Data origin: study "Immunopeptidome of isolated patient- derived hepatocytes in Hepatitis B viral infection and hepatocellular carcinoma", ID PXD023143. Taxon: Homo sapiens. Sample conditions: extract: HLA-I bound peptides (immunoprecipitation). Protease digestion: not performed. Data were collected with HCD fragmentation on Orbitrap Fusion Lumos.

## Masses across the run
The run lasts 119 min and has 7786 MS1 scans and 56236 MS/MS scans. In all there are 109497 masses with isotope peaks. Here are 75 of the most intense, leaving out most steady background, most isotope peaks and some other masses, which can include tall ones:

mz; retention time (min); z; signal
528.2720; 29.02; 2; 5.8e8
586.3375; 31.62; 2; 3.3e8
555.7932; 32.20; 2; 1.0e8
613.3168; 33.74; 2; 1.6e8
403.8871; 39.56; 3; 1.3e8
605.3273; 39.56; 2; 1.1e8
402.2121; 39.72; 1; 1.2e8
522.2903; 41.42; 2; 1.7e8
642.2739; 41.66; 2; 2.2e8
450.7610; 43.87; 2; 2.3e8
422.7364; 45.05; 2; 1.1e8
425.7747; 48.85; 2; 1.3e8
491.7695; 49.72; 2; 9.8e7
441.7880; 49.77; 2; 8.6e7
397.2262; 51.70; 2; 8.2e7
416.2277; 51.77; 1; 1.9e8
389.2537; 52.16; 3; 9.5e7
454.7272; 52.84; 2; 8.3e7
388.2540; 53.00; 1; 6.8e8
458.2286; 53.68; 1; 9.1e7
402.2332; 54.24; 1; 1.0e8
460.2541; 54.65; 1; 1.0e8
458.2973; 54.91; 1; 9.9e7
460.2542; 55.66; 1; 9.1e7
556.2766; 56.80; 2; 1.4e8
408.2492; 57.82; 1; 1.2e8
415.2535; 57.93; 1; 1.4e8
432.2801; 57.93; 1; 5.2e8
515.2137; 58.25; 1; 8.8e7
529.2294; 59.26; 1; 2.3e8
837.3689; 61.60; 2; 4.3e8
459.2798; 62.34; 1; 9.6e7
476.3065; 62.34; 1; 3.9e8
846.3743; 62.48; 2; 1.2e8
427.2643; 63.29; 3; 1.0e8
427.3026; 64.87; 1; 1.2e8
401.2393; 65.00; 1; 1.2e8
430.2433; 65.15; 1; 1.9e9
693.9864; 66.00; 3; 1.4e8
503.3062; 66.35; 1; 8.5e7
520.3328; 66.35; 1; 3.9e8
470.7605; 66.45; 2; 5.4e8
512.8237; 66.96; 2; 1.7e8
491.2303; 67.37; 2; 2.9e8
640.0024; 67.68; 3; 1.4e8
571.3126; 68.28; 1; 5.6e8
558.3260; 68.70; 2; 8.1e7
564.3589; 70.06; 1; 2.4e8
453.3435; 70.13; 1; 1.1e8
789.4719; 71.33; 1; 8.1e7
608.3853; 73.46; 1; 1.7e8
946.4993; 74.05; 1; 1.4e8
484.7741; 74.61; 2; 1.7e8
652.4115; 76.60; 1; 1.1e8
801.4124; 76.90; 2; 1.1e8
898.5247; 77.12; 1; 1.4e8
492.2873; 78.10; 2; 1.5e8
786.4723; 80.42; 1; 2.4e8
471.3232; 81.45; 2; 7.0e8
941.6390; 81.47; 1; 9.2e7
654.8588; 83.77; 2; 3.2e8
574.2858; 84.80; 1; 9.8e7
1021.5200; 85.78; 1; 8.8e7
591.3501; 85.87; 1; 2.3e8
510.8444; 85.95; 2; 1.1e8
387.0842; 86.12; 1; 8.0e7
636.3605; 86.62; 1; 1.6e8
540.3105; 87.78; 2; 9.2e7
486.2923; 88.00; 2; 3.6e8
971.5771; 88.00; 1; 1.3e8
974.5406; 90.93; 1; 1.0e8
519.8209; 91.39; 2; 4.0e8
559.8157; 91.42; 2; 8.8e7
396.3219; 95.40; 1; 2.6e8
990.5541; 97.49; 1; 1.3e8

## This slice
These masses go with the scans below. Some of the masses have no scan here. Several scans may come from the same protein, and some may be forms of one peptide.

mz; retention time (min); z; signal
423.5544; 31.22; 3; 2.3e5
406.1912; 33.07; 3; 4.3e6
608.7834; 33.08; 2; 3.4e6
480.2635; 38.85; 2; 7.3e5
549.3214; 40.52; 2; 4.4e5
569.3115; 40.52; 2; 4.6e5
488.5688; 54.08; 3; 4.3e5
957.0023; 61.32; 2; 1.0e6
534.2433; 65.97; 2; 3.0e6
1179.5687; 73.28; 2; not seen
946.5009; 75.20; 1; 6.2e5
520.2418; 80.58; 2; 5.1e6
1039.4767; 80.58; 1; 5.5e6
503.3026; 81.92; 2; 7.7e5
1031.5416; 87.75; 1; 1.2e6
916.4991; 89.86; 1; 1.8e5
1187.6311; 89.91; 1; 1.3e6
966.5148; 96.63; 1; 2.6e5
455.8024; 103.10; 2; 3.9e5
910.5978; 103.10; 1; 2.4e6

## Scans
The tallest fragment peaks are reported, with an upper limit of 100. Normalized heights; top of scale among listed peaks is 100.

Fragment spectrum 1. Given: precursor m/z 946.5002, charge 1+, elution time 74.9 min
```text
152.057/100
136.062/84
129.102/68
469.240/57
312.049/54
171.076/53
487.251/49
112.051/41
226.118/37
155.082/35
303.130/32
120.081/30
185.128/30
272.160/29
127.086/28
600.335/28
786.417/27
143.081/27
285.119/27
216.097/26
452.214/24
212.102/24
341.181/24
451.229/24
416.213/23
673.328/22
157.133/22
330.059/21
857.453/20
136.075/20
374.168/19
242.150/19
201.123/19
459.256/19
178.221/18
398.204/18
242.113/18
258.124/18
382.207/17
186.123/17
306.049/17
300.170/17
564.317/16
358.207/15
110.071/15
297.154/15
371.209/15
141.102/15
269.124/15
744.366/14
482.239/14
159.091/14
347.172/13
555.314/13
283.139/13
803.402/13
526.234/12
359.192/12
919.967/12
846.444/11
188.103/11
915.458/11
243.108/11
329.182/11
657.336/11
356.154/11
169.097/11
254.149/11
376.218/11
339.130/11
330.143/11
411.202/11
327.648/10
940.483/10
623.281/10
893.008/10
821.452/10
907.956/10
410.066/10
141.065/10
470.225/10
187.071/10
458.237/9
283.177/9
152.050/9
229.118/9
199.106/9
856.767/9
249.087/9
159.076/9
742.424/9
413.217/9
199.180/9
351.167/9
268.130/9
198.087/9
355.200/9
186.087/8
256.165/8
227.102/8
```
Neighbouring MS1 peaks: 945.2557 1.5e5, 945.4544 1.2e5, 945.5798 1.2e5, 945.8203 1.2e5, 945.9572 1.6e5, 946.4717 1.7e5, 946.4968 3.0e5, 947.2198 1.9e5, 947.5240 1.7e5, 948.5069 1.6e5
Best match: ALSSQIWAA (99%)
From: Hepcidin (HAMP, P81172)
Fragment ions: 143.081 [y2-18]; 157.133 [a2]; 159.091 [imm(W)]; 185.128 [b2]; 272.160 [b3]; 341.181 [b4-18]; 347.172 [y3]; 359.192 [b4]; 459.256 [a5]; 469.240 [b5-18]; 470.225 [b5-17]; 487.251 [b5]; 600.335 [b6]; 657.336 [y6-18]; 744.366 [y7-18]; 786.417 [b7]; 857.453 [b8]

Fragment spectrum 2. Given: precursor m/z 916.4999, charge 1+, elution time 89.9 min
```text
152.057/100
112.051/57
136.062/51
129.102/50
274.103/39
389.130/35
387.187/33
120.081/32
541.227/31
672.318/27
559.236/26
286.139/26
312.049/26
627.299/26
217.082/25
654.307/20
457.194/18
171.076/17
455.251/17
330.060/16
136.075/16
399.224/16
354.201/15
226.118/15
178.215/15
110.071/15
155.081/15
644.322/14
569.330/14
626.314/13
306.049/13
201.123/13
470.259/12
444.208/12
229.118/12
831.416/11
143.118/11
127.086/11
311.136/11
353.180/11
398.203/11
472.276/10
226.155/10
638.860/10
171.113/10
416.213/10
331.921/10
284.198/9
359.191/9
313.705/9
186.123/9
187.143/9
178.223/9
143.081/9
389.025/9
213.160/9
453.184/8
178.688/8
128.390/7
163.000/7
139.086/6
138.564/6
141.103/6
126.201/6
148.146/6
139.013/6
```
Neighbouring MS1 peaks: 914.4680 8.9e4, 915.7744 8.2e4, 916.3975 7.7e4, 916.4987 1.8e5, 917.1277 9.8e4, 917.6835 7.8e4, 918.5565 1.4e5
Best match: GLDTGDLLL (99%)
From: Cytosolic 10-formyltetrahydrofolate dehydrogenase (ALDH1L1, O75891)
Fragment ions: 143.118 [a2]; 171.113 [b2]; 286.139 [b3]; 359.191 [a4]; 387.187 [b4]; 416.213 [a5]; 444.208 [b5]; 541.227 [b6-18]; 559.236 [b6]; 644.322 [a7]; 654.307 [b7-18]; 672.318 [b7]

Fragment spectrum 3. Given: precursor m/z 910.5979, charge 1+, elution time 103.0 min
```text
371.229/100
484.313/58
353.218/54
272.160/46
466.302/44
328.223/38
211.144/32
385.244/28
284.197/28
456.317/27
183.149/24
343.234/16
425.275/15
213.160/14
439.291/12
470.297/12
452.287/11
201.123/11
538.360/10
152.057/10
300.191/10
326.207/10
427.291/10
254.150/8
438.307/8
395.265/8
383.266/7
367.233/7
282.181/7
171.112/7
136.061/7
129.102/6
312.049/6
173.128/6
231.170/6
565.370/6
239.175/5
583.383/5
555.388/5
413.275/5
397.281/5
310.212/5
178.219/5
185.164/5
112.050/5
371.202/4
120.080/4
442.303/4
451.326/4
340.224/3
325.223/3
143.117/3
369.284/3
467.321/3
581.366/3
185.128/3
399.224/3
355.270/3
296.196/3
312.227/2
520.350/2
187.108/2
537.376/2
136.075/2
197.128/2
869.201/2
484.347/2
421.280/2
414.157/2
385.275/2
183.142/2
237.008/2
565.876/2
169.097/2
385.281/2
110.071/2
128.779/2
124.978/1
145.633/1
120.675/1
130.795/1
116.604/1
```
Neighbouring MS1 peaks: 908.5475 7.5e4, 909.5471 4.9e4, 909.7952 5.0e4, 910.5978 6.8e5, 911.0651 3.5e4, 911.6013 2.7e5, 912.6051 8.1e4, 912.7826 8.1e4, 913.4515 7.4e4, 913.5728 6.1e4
Best match: SLAVLVPIV (95%)
From: Carboxypeptidase B2 (CPB2, Q96IY4)
Fragment ions: 143.117 [AV-28 internal]; 171.112 [AV internal]; 173.128 [a2]; 183.149 [PI-28 internal]; 185.128 [LA internal]; 197.128 [VP internal]; 201.123 [b2]; 211.144 [PI internal]; 213.160 [y2-18]; 231.170 [y2]; 272.160 [b3]; 284.197 [LAV internal]; 310.212 [y3-18]; 312.227 [VLV internal]; 328.223 [y3]; 343.234 [a4]; 353.218 [b4-18]; 371.229 [b4]; 383.266 [AVLV internal]; 397.281 [LAVL internal]; 427.291 [y4]; 456.317 [a5]; 466.302 [b5-18]; 484.313 [b5]; 555.388 [a6]; 565.370 [b6-18]; 583.383 [b6]

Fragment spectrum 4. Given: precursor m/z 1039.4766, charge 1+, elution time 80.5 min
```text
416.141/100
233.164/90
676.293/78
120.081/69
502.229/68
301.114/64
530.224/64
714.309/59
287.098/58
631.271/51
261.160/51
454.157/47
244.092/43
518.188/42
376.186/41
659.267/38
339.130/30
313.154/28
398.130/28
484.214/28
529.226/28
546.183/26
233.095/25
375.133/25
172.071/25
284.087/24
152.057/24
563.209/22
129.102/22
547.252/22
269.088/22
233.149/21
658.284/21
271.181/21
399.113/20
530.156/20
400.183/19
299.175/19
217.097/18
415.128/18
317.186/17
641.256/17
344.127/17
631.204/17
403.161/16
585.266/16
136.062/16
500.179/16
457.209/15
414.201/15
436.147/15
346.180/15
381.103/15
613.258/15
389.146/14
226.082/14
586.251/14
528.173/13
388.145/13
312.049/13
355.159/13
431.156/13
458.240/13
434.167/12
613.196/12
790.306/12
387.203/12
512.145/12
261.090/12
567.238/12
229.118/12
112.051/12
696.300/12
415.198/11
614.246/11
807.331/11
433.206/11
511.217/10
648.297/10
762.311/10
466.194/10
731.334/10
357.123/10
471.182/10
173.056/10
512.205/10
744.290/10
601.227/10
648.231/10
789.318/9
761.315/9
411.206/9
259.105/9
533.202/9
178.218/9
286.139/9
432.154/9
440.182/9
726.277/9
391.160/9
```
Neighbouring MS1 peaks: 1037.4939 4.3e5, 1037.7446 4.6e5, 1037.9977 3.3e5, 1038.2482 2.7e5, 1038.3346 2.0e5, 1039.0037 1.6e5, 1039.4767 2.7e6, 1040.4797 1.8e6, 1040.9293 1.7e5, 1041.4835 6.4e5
Best match: FLDGNEMTL (99%)
From: Chloride intracellular channel protein 4 (CLIC4, Q9Y696)
Fragment ions: 120.081 [imm(F)]; 233.149 [y2]; 233.164 [a2]; 261.160 [b2]; 286.139 [LDG internal]; 287.098 [DGN internal]; 301.114 [GNE internal]; 346.180 [y3-18]; 357.123 [NEM-18 internal]; 375.133 [NEM internal]; 376.186 [b3]; 400.183 [LDGN internal]; 415.198 [b4-18]; 416.141 [DGNE internal]; 432.154 [GNEM internal]; 433.206 [b4]; 530.224 [b5-17]; 547.252 [b5]; 648.297 [a6]; 658.284 [b6-18]; 659.267 [b6-17]; 676.293 [b6]; 761.315 [y7-18]; 789.318 [b7-18]; 790.306 [b7-17]; 807.331 [b7]

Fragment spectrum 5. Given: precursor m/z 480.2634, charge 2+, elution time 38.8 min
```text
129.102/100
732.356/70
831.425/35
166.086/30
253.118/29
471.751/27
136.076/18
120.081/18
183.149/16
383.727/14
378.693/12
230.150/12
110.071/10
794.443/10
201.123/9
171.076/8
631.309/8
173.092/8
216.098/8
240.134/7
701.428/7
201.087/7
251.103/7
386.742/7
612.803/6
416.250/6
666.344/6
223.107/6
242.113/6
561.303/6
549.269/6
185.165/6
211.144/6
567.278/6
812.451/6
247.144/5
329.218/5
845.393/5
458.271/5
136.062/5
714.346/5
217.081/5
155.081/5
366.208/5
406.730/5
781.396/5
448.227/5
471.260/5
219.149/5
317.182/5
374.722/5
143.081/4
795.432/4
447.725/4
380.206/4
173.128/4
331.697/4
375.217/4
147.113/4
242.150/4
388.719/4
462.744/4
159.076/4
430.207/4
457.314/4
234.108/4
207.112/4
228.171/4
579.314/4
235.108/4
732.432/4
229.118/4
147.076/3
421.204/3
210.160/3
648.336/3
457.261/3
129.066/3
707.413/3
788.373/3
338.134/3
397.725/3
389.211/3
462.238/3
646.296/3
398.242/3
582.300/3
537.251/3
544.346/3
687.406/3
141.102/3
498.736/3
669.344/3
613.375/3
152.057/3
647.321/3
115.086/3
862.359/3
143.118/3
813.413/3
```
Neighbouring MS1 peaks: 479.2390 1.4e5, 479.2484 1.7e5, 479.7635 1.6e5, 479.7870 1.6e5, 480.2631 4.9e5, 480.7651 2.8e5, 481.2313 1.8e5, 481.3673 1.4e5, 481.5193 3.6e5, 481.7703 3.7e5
Best match: KVTKSYSF (99%)
From: Nicotinamide phosphoribosyltransferase (NAMPT, P43490)
Fragment ions: 120.081 [imm(F)]; 136.076 [imm(Y)]; 166.086 [y1]; 210.160 [b2-18]; 211.144 [b2-17]; 228.171 [b2]; 235.108 [y2-18]; 253.118 [y2]; 317.182 [TKS internal]; 329.218 [b3]; 338.134 [SYS internal]; 388.719 [b7-18^2]; 389.211 [b7-17^2]; 397.725 [b7^2]; 416.250 [VTKS internal]; 457.314 [b4]; 471.260 [p-18^2]; 471.751 [p-17^2]; 544.346 [b5]; 631.309 [y5]; 707.413 [b6]; 714.346 [y6-18]; 732.356 [y6]; 794.443 [b7]; 813.413 [y7-18]; 831.425 [y7]

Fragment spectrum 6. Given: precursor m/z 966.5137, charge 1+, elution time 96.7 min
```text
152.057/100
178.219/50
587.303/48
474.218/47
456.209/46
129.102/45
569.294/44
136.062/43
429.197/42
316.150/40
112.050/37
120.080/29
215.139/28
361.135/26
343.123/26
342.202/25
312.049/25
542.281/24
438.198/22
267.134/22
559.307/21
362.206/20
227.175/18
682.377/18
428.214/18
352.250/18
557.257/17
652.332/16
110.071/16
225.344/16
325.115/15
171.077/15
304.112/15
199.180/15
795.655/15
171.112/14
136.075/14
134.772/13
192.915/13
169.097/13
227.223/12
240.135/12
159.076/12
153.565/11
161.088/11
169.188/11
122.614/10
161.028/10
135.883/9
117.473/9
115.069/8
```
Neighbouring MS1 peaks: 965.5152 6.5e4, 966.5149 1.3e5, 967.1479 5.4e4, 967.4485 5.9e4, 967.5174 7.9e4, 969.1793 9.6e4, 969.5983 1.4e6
Best match: GTSDLLLTF (95%)
From: Vinculin (VCL, P18206)
Fragment ions: 120.080 [imm(F)]; 159.076 [b2]; 267.134 [y2]; 304.112 [TSD internal]; 316.150 [SDL internal]; 342.202 [DLL internal]; 343.123 [b4-18]; 361.135 [b4]; 362.206 [y3-18]; 456.209 [b5-18]; 474.218 [b5]; 559.307 [a6]; 569.294 [b6-18]; 587.303 [b6]; 682.377 [b7-18]

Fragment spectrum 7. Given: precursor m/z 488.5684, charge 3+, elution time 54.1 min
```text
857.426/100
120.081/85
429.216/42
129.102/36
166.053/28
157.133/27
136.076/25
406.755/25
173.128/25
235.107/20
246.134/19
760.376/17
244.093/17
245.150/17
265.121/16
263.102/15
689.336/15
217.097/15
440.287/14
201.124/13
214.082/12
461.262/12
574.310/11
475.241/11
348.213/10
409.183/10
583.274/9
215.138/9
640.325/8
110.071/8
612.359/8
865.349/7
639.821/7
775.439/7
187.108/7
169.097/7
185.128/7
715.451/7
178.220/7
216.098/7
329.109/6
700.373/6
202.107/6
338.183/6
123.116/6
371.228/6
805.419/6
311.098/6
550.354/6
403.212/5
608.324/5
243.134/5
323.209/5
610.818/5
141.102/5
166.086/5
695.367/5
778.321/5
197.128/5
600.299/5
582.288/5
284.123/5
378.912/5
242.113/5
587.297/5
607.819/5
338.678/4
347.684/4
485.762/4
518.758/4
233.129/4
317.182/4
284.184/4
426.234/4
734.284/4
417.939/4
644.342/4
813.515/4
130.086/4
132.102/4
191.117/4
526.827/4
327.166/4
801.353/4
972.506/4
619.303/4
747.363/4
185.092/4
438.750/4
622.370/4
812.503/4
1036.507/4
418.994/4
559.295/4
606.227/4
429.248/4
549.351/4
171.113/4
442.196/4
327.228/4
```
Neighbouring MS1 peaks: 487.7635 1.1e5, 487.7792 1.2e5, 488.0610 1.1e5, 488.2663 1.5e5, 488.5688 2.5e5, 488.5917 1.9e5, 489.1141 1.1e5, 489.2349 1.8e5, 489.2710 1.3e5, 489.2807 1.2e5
Best match: FDGSSLPADVHRY (99%)
From: Lipid scramblase CLPTM1L (CLPTM1L, Q96KA5)
Fragment ions: 110.071 [imm(H)]; 120.081 [imm(F)]; 136.076 [imm(Y)]; 235.107 [a2]; 263.102 [b2]; 284.123 [PAD internal]; 338.183 [y2]; 429.216 [y7^2]; 475.241 [y3]; 485.762 [y8^2]; 574.310 [y4]; 689.336 [y5]; 760.376 [y6]; 857.426 [y7]

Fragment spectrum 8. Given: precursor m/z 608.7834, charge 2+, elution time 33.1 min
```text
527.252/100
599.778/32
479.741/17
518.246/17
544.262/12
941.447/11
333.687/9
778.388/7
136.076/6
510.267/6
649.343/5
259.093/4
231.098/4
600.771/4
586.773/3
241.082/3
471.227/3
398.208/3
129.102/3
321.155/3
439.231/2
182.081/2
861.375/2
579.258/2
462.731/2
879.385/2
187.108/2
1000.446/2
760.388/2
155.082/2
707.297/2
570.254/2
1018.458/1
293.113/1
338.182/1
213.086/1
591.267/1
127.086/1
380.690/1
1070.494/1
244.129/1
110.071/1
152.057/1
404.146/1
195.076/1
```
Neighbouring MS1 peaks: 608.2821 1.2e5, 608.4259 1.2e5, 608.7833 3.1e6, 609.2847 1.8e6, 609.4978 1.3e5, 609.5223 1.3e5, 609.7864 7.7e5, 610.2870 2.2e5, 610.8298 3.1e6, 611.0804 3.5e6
Best match: EEYERATRY (99%)
From: Cytoplasmic FMR1-interacting protein 1 (CYFIP1, Q7L576) (or a close relative)
Fragment ions: 136.076 [imm(Y)]; 182.081 [y1]; 231.098 [a2]; 241.082 [b2-18]; 259.093 [b2]; 293.113 [EY internal]; 321.155 [y2-17]; 333.687 [y5^2]; 338.182 [y2]; 398.208 [y6^2]; 404.146 [b3-18]; 439.231 [y3]; 471.227 [y7-17^2]; 479.741 [y7^2]; 510.267 [y4]; 518.246 [b8^2]; 544.262 [y8^2]; 599.778 [p-18^2]; 649.343 [y5-17]; 707.297 [b5]; 778.388 [y6-17]; 861.375 [b7-18]; 879.385 [b7]; 941.447 [y7-17]; 1018.458 [b8-17]; 1070.494 [y8-17]

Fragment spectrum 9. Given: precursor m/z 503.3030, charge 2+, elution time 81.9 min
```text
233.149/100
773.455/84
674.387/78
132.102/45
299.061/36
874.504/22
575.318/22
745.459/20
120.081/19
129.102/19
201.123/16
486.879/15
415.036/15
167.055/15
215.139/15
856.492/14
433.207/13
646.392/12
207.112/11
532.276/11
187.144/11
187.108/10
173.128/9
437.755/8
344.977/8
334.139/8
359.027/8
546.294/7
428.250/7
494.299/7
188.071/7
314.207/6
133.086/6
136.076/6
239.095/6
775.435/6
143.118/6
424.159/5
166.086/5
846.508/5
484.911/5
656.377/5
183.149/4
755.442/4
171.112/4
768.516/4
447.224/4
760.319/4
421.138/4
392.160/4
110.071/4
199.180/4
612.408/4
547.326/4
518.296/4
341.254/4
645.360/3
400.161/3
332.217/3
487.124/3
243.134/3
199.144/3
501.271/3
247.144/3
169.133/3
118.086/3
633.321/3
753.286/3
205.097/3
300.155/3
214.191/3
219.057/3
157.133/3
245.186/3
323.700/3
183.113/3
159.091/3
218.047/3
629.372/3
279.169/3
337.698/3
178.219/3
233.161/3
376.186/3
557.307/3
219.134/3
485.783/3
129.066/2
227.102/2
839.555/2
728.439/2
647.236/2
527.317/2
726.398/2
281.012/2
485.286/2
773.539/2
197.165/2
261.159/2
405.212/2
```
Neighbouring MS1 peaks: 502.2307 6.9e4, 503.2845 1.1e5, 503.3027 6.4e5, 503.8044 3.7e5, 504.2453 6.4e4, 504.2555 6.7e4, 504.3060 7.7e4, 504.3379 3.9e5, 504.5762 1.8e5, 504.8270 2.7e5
Best match: KLGEFVVTL (99%)
From: Atrial natriuretic peptide receptor 2 (NPR2, P20594)
Fragment ions: 120.081 [imm(F)]; 132.102 [y1]; 143.118 [LG-28 internal]; 171.112 [LG internal]; 173.128 [VT-28 internal]; 183.113 [VT-18 internal]; 199.144 [VV internal]; 201.123 [VT internal]; 214.191 [a2]; 215.139 [y2-18]; 233.149 [y2]; 247.144 [FV internal]; 300.155 [LGE internal]; 314.207 [y3-18]; 332.217 [y3]; 334.139 [GEF internal]; 337.698 [b6^2]; 376.186 [EFV internal]; 428.250 [b4]; 433.207 [GEFV internal]; 437.755 [b8^2]; 447.224 [LGEF internal]; 494.299 [p-18^2]; 547.326 [a5]; 557.307 [b5-18]; 575.318 [b5]; 646.392 [a6]; 656.377 [b6-18]; 674.387 [b6]; 745.459 [a7]; 755.442 [b7-18]; 773.455 [b7]; 846.508 [a8]; 856.492 [b8-18]; 874.504 [b8]

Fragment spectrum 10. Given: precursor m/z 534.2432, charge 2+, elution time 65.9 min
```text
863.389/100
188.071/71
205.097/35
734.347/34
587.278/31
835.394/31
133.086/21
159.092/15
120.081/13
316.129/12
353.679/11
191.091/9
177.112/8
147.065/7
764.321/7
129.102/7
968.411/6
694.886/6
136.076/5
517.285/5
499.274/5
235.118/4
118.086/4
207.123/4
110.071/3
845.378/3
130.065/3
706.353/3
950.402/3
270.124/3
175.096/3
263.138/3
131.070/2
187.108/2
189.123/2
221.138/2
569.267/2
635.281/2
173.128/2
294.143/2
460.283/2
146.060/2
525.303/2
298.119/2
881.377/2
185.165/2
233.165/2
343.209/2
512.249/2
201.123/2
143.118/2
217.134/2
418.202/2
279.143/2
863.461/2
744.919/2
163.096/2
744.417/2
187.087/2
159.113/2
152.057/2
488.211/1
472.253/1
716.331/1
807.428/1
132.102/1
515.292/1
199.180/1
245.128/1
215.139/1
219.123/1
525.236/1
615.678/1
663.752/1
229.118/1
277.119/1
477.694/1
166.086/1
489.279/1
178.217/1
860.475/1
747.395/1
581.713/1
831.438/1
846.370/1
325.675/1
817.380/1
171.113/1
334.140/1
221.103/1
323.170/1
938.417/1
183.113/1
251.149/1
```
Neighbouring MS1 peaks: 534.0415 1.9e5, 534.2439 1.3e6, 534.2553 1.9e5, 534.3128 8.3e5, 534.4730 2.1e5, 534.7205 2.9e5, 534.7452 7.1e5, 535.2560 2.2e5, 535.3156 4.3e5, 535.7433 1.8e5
Best match: VSREDFEW (99%)
From: Sphingolipid delta(4)-desaturase DES1 (DEGS1, O15121)
Fragment ions: 120.081 [imm(F)]; 159.092 [imm(W)]; 159.113 [a2]; 187.087 [y1-18]; 187.108 [b2]; 205.097 [y1]; 277.119 [FE internal]; 294.143 [b5^2]; 316.129 [y2-18]; 334.140 [y2]; 343.209 [b3]; 472.253 [b4]; 488.211 [SRED internal]; 525.236 [p-18^2]; 569.267 [b5-18]; 587.278 [b5]; 706.353 [a6]; 716.331 [b6-18]; 734.347 [b6]; 835.394 [a7]; 845.378 [b7-18]; 846.370 [b7-17]; 863.389 [b7]; 881.377 [y6]; 950.402 [y7-18]; 968.411 [y7]

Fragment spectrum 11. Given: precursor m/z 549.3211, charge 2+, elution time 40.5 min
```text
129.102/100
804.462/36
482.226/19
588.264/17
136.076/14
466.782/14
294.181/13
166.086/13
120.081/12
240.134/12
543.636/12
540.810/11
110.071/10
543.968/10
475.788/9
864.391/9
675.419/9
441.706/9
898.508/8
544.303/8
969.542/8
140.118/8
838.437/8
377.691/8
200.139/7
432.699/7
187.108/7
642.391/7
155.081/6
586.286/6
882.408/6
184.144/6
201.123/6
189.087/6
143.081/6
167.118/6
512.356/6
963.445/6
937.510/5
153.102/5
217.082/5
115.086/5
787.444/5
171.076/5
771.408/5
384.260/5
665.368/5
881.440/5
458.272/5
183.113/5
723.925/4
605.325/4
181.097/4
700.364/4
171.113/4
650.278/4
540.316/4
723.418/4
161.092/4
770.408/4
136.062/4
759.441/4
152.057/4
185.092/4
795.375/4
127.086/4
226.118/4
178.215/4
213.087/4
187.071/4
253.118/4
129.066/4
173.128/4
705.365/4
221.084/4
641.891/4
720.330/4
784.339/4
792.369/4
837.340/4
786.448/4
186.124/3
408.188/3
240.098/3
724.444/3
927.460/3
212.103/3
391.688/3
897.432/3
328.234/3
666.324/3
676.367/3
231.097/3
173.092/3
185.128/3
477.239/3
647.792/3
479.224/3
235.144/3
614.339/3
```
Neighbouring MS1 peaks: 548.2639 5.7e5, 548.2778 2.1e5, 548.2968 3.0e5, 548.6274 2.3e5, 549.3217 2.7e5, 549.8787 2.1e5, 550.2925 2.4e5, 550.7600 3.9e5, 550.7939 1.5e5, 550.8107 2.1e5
Best match: KAKAIYEKF (99%)
From: Regulator of G-protein signaling 18 (RGS18, Q9NS28)
Fragment ions: 120.081 [imm(F)]; 136.076 [imm(Y)]; 166.086 [y1]; 183.113 [b2-17]; 200.139 [b2]; 294.181 [y2]; 328.234 [b3]; 384.260 [AKAI internal]; 458.272 [b8-17^2]; 466.782 [b8^2]; 512.356 [b5]; 540.316 [p-18^2]; 540.810 [p-17^2]; 586.286 [y4]; 675.419 [b6]; 770.408 [y6]; 786.448 [b7-18]; 804.462 [b7]; 898.508 [y7]; 969.542 [y8]

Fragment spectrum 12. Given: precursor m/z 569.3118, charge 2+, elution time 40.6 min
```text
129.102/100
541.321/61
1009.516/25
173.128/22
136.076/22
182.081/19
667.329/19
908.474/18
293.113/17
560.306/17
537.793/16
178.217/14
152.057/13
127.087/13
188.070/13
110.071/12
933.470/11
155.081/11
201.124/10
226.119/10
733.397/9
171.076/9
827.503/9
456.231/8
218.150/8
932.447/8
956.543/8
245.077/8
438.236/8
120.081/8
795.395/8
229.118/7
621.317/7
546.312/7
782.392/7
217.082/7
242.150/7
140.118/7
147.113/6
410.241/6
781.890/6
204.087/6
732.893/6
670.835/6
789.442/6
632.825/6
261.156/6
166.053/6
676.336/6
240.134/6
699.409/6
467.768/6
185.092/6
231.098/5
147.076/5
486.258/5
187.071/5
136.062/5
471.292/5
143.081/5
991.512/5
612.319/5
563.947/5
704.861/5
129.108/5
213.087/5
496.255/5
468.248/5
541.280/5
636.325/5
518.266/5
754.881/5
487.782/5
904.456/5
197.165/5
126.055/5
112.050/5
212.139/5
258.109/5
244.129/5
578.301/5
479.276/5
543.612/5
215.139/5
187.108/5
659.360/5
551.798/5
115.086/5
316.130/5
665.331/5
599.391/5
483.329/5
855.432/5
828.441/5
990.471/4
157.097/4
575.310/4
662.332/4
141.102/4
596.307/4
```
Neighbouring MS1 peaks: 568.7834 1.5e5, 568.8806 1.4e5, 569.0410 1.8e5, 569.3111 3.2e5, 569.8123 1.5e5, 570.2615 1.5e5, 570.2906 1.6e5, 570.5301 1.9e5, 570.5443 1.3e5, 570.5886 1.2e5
Best match: KTLQKLDEY (99%)
From: Chloride intracellular channel protein 4 (CLIC4, Q9Y696)
Fragment ions: 136.076 [imm(Y)]; 182.081 [y1]; 212.139 [b2-18]; 293.113 [y2-18]; 471.292 [b4]; 483.329 [LQKL internal]; 486.258 [KLDE internal]; 496.255 [y8-18^2]; 560.306 [p-18^2]; 599.391 [b5]; 667.329 [y5]; 795.395 [y6]; 827.503 [b7]; 908.474 [y7]; 956.543 [b8]; 991.512 [y8-18]; 1009.516 [y8]

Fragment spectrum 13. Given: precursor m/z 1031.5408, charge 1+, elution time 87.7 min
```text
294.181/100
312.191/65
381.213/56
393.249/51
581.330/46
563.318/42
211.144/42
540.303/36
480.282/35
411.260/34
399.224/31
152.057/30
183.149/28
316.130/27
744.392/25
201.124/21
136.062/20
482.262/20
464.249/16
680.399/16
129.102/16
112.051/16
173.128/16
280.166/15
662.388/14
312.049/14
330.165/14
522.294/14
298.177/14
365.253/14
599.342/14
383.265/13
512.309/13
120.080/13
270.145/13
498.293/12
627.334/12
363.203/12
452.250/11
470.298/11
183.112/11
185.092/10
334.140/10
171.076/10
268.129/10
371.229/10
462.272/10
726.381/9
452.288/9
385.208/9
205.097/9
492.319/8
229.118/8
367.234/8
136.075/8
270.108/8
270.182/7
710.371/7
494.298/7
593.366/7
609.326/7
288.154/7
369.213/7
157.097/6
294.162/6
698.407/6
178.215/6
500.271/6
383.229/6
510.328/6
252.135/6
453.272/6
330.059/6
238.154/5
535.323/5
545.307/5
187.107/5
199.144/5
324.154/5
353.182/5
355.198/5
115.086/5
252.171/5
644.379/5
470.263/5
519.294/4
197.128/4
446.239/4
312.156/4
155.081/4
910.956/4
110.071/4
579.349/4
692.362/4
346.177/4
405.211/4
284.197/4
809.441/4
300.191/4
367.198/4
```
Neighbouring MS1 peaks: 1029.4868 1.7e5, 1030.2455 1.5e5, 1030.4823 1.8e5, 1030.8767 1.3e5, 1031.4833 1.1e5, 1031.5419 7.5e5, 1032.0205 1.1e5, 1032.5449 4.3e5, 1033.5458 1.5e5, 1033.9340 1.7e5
Best match: VTSPLTVEW (99%)
From: HLA class II histocompatibility antigen, DRB1 beta chain (HLA-DRB1, P01911) (or a close relative)
Fragment ions: 173.128 [a2]; 201.124 [b2]; 205.097 [y1]; 288.154 [b3]; 316.130 [y2-18]; 334.140 [y2]; 367.198 [b4-18]; 385.208 [b4]; 470.298 [a5]; 480.282 [b5-18]; 498.293 [b5]; 581.330 [b6-18]; 599.342 [b6]; 680.399 [b7-18]; 698.407 [b7]; 726.381 [y6-18]; 744.392 [y6]; 809.441 [b8-18]

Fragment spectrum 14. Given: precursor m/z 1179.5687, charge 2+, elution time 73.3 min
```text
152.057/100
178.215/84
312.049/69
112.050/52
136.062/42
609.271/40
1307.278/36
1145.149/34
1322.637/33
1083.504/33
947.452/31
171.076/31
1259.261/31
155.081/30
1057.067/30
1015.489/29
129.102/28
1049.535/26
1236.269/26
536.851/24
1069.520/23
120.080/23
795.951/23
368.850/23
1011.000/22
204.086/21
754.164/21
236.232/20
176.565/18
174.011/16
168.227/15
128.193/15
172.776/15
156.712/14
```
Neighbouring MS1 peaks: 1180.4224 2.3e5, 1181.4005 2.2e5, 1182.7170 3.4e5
Best match: none found

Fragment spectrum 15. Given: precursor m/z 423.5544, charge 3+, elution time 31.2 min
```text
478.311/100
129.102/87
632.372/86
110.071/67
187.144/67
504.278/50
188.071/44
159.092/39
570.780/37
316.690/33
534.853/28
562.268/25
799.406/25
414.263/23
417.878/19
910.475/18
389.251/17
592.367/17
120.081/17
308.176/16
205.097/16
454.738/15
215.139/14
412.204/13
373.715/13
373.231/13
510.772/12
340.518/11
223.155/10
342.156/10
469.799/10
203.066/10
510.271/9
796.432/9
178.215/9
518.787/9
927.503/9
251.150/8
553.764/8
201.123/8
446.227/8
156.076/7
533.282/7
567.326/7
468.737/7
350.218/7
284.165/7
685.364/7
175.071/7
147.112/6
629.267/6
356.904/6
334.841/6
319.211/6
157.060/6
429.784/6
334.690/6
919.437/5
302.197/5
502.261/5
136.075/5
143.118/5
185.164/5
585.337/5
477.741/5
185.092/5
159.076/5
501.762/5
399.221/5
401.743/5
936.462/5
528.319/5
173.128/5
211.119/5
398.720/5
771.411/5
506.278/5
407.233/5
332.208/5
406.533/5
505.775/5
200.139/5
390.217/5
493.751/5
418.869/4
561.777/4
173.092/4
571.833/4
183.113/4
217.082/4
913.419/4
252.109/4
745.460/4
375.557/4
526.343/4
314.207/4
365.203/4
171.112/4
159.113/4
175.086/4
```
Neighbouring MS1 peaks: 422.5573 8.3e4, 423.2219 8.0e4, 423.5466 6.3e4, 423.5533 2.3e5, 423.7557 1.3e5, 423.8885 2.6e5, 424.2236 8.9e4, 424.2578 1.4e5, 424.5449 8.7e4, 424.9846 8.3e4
Best match: KARVETQNHW (99%)
From: Proteasome subunit alpha type-5 (PSMA5, P28066)
Fragment ions: 110.071 [imm(H)]; 159.092 [imm(W)]; 183.113 [b2-17]; 200.139 [b2]; 205.097 [y1]; 284.165 [b5-17^2]; 334.690 [b6-17^2]; 342.156 [y2]; 398.720 [b7-17^2]; 407.233 [b7^2]; 417.878 [p-17^3]; 561.777 [y9-18^2]; 562.268 [y9-17^2]; 567.326 [b5-17]; 570.780 [y9^2]; 796.432 [b7-17]; 910.475 [b8-17]; 913.419 [y7]; 927.503 [b8]

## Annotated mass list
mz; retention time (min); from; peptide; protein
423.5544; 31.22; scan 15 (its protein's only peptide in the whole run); KARVETQNHW; PSMA5 (rests on one peptide)
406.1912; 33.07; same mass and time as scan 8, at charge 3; EEYERATRY; CYFIP1 (or a close relative)
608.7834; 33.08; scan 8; EEYERATRY; CYFIP1 (or a close relative)
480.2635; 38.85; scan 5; KVTKSYSF; NAMPT
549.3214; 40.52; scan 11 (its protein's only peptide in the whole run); KAKAIYEKF; RGS18 (rests on one peptide)
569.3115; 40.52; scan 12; KTLQKLDEY; CLIC4
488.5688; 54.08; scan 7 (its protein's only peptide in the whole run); FDGSSLPADVHRY; CLPTM1L (rests on one peptide)
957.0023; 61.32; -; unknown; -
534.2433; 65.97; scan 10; VSREDFEW; DEGS1
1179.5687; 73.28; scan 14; unknown; -
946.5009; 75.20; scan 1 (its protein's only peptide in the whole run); ALSSQIWAA; HAMP (rests on one peptide)
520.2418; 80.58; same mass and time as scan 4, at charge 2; FLDGNEMTL; CLIC4
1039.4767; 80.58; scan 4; FLDGNEMTL; CLIC4
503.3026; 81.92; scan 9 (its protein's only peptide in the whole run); KLGEFVVTL; NPR2 (rests on one peptide)
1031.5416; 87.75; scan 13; VTSPLTVEW; HLA-DRB1 (or a close relative)
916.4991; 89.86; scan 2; GLDTGDLLL; ALDH1L1
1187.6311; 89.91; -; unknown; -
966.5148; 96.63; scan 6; GTSDLLLTF; VCL
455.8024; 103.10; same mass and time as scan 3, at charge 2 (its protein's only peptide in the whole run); SLAVLVPIV; CPB2 (rests on one peptide)
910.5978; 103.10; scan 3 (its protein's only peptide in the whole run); SLAVLVPIV; CPB2 (rests on one peptide)

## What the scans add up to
- Scans 4 and 12: 2 peptides of Chloride intracellular channel protein 4 (CLIC4, Q9Y696). These scans cover residues 146-154 and 178-186 of its 253 residues.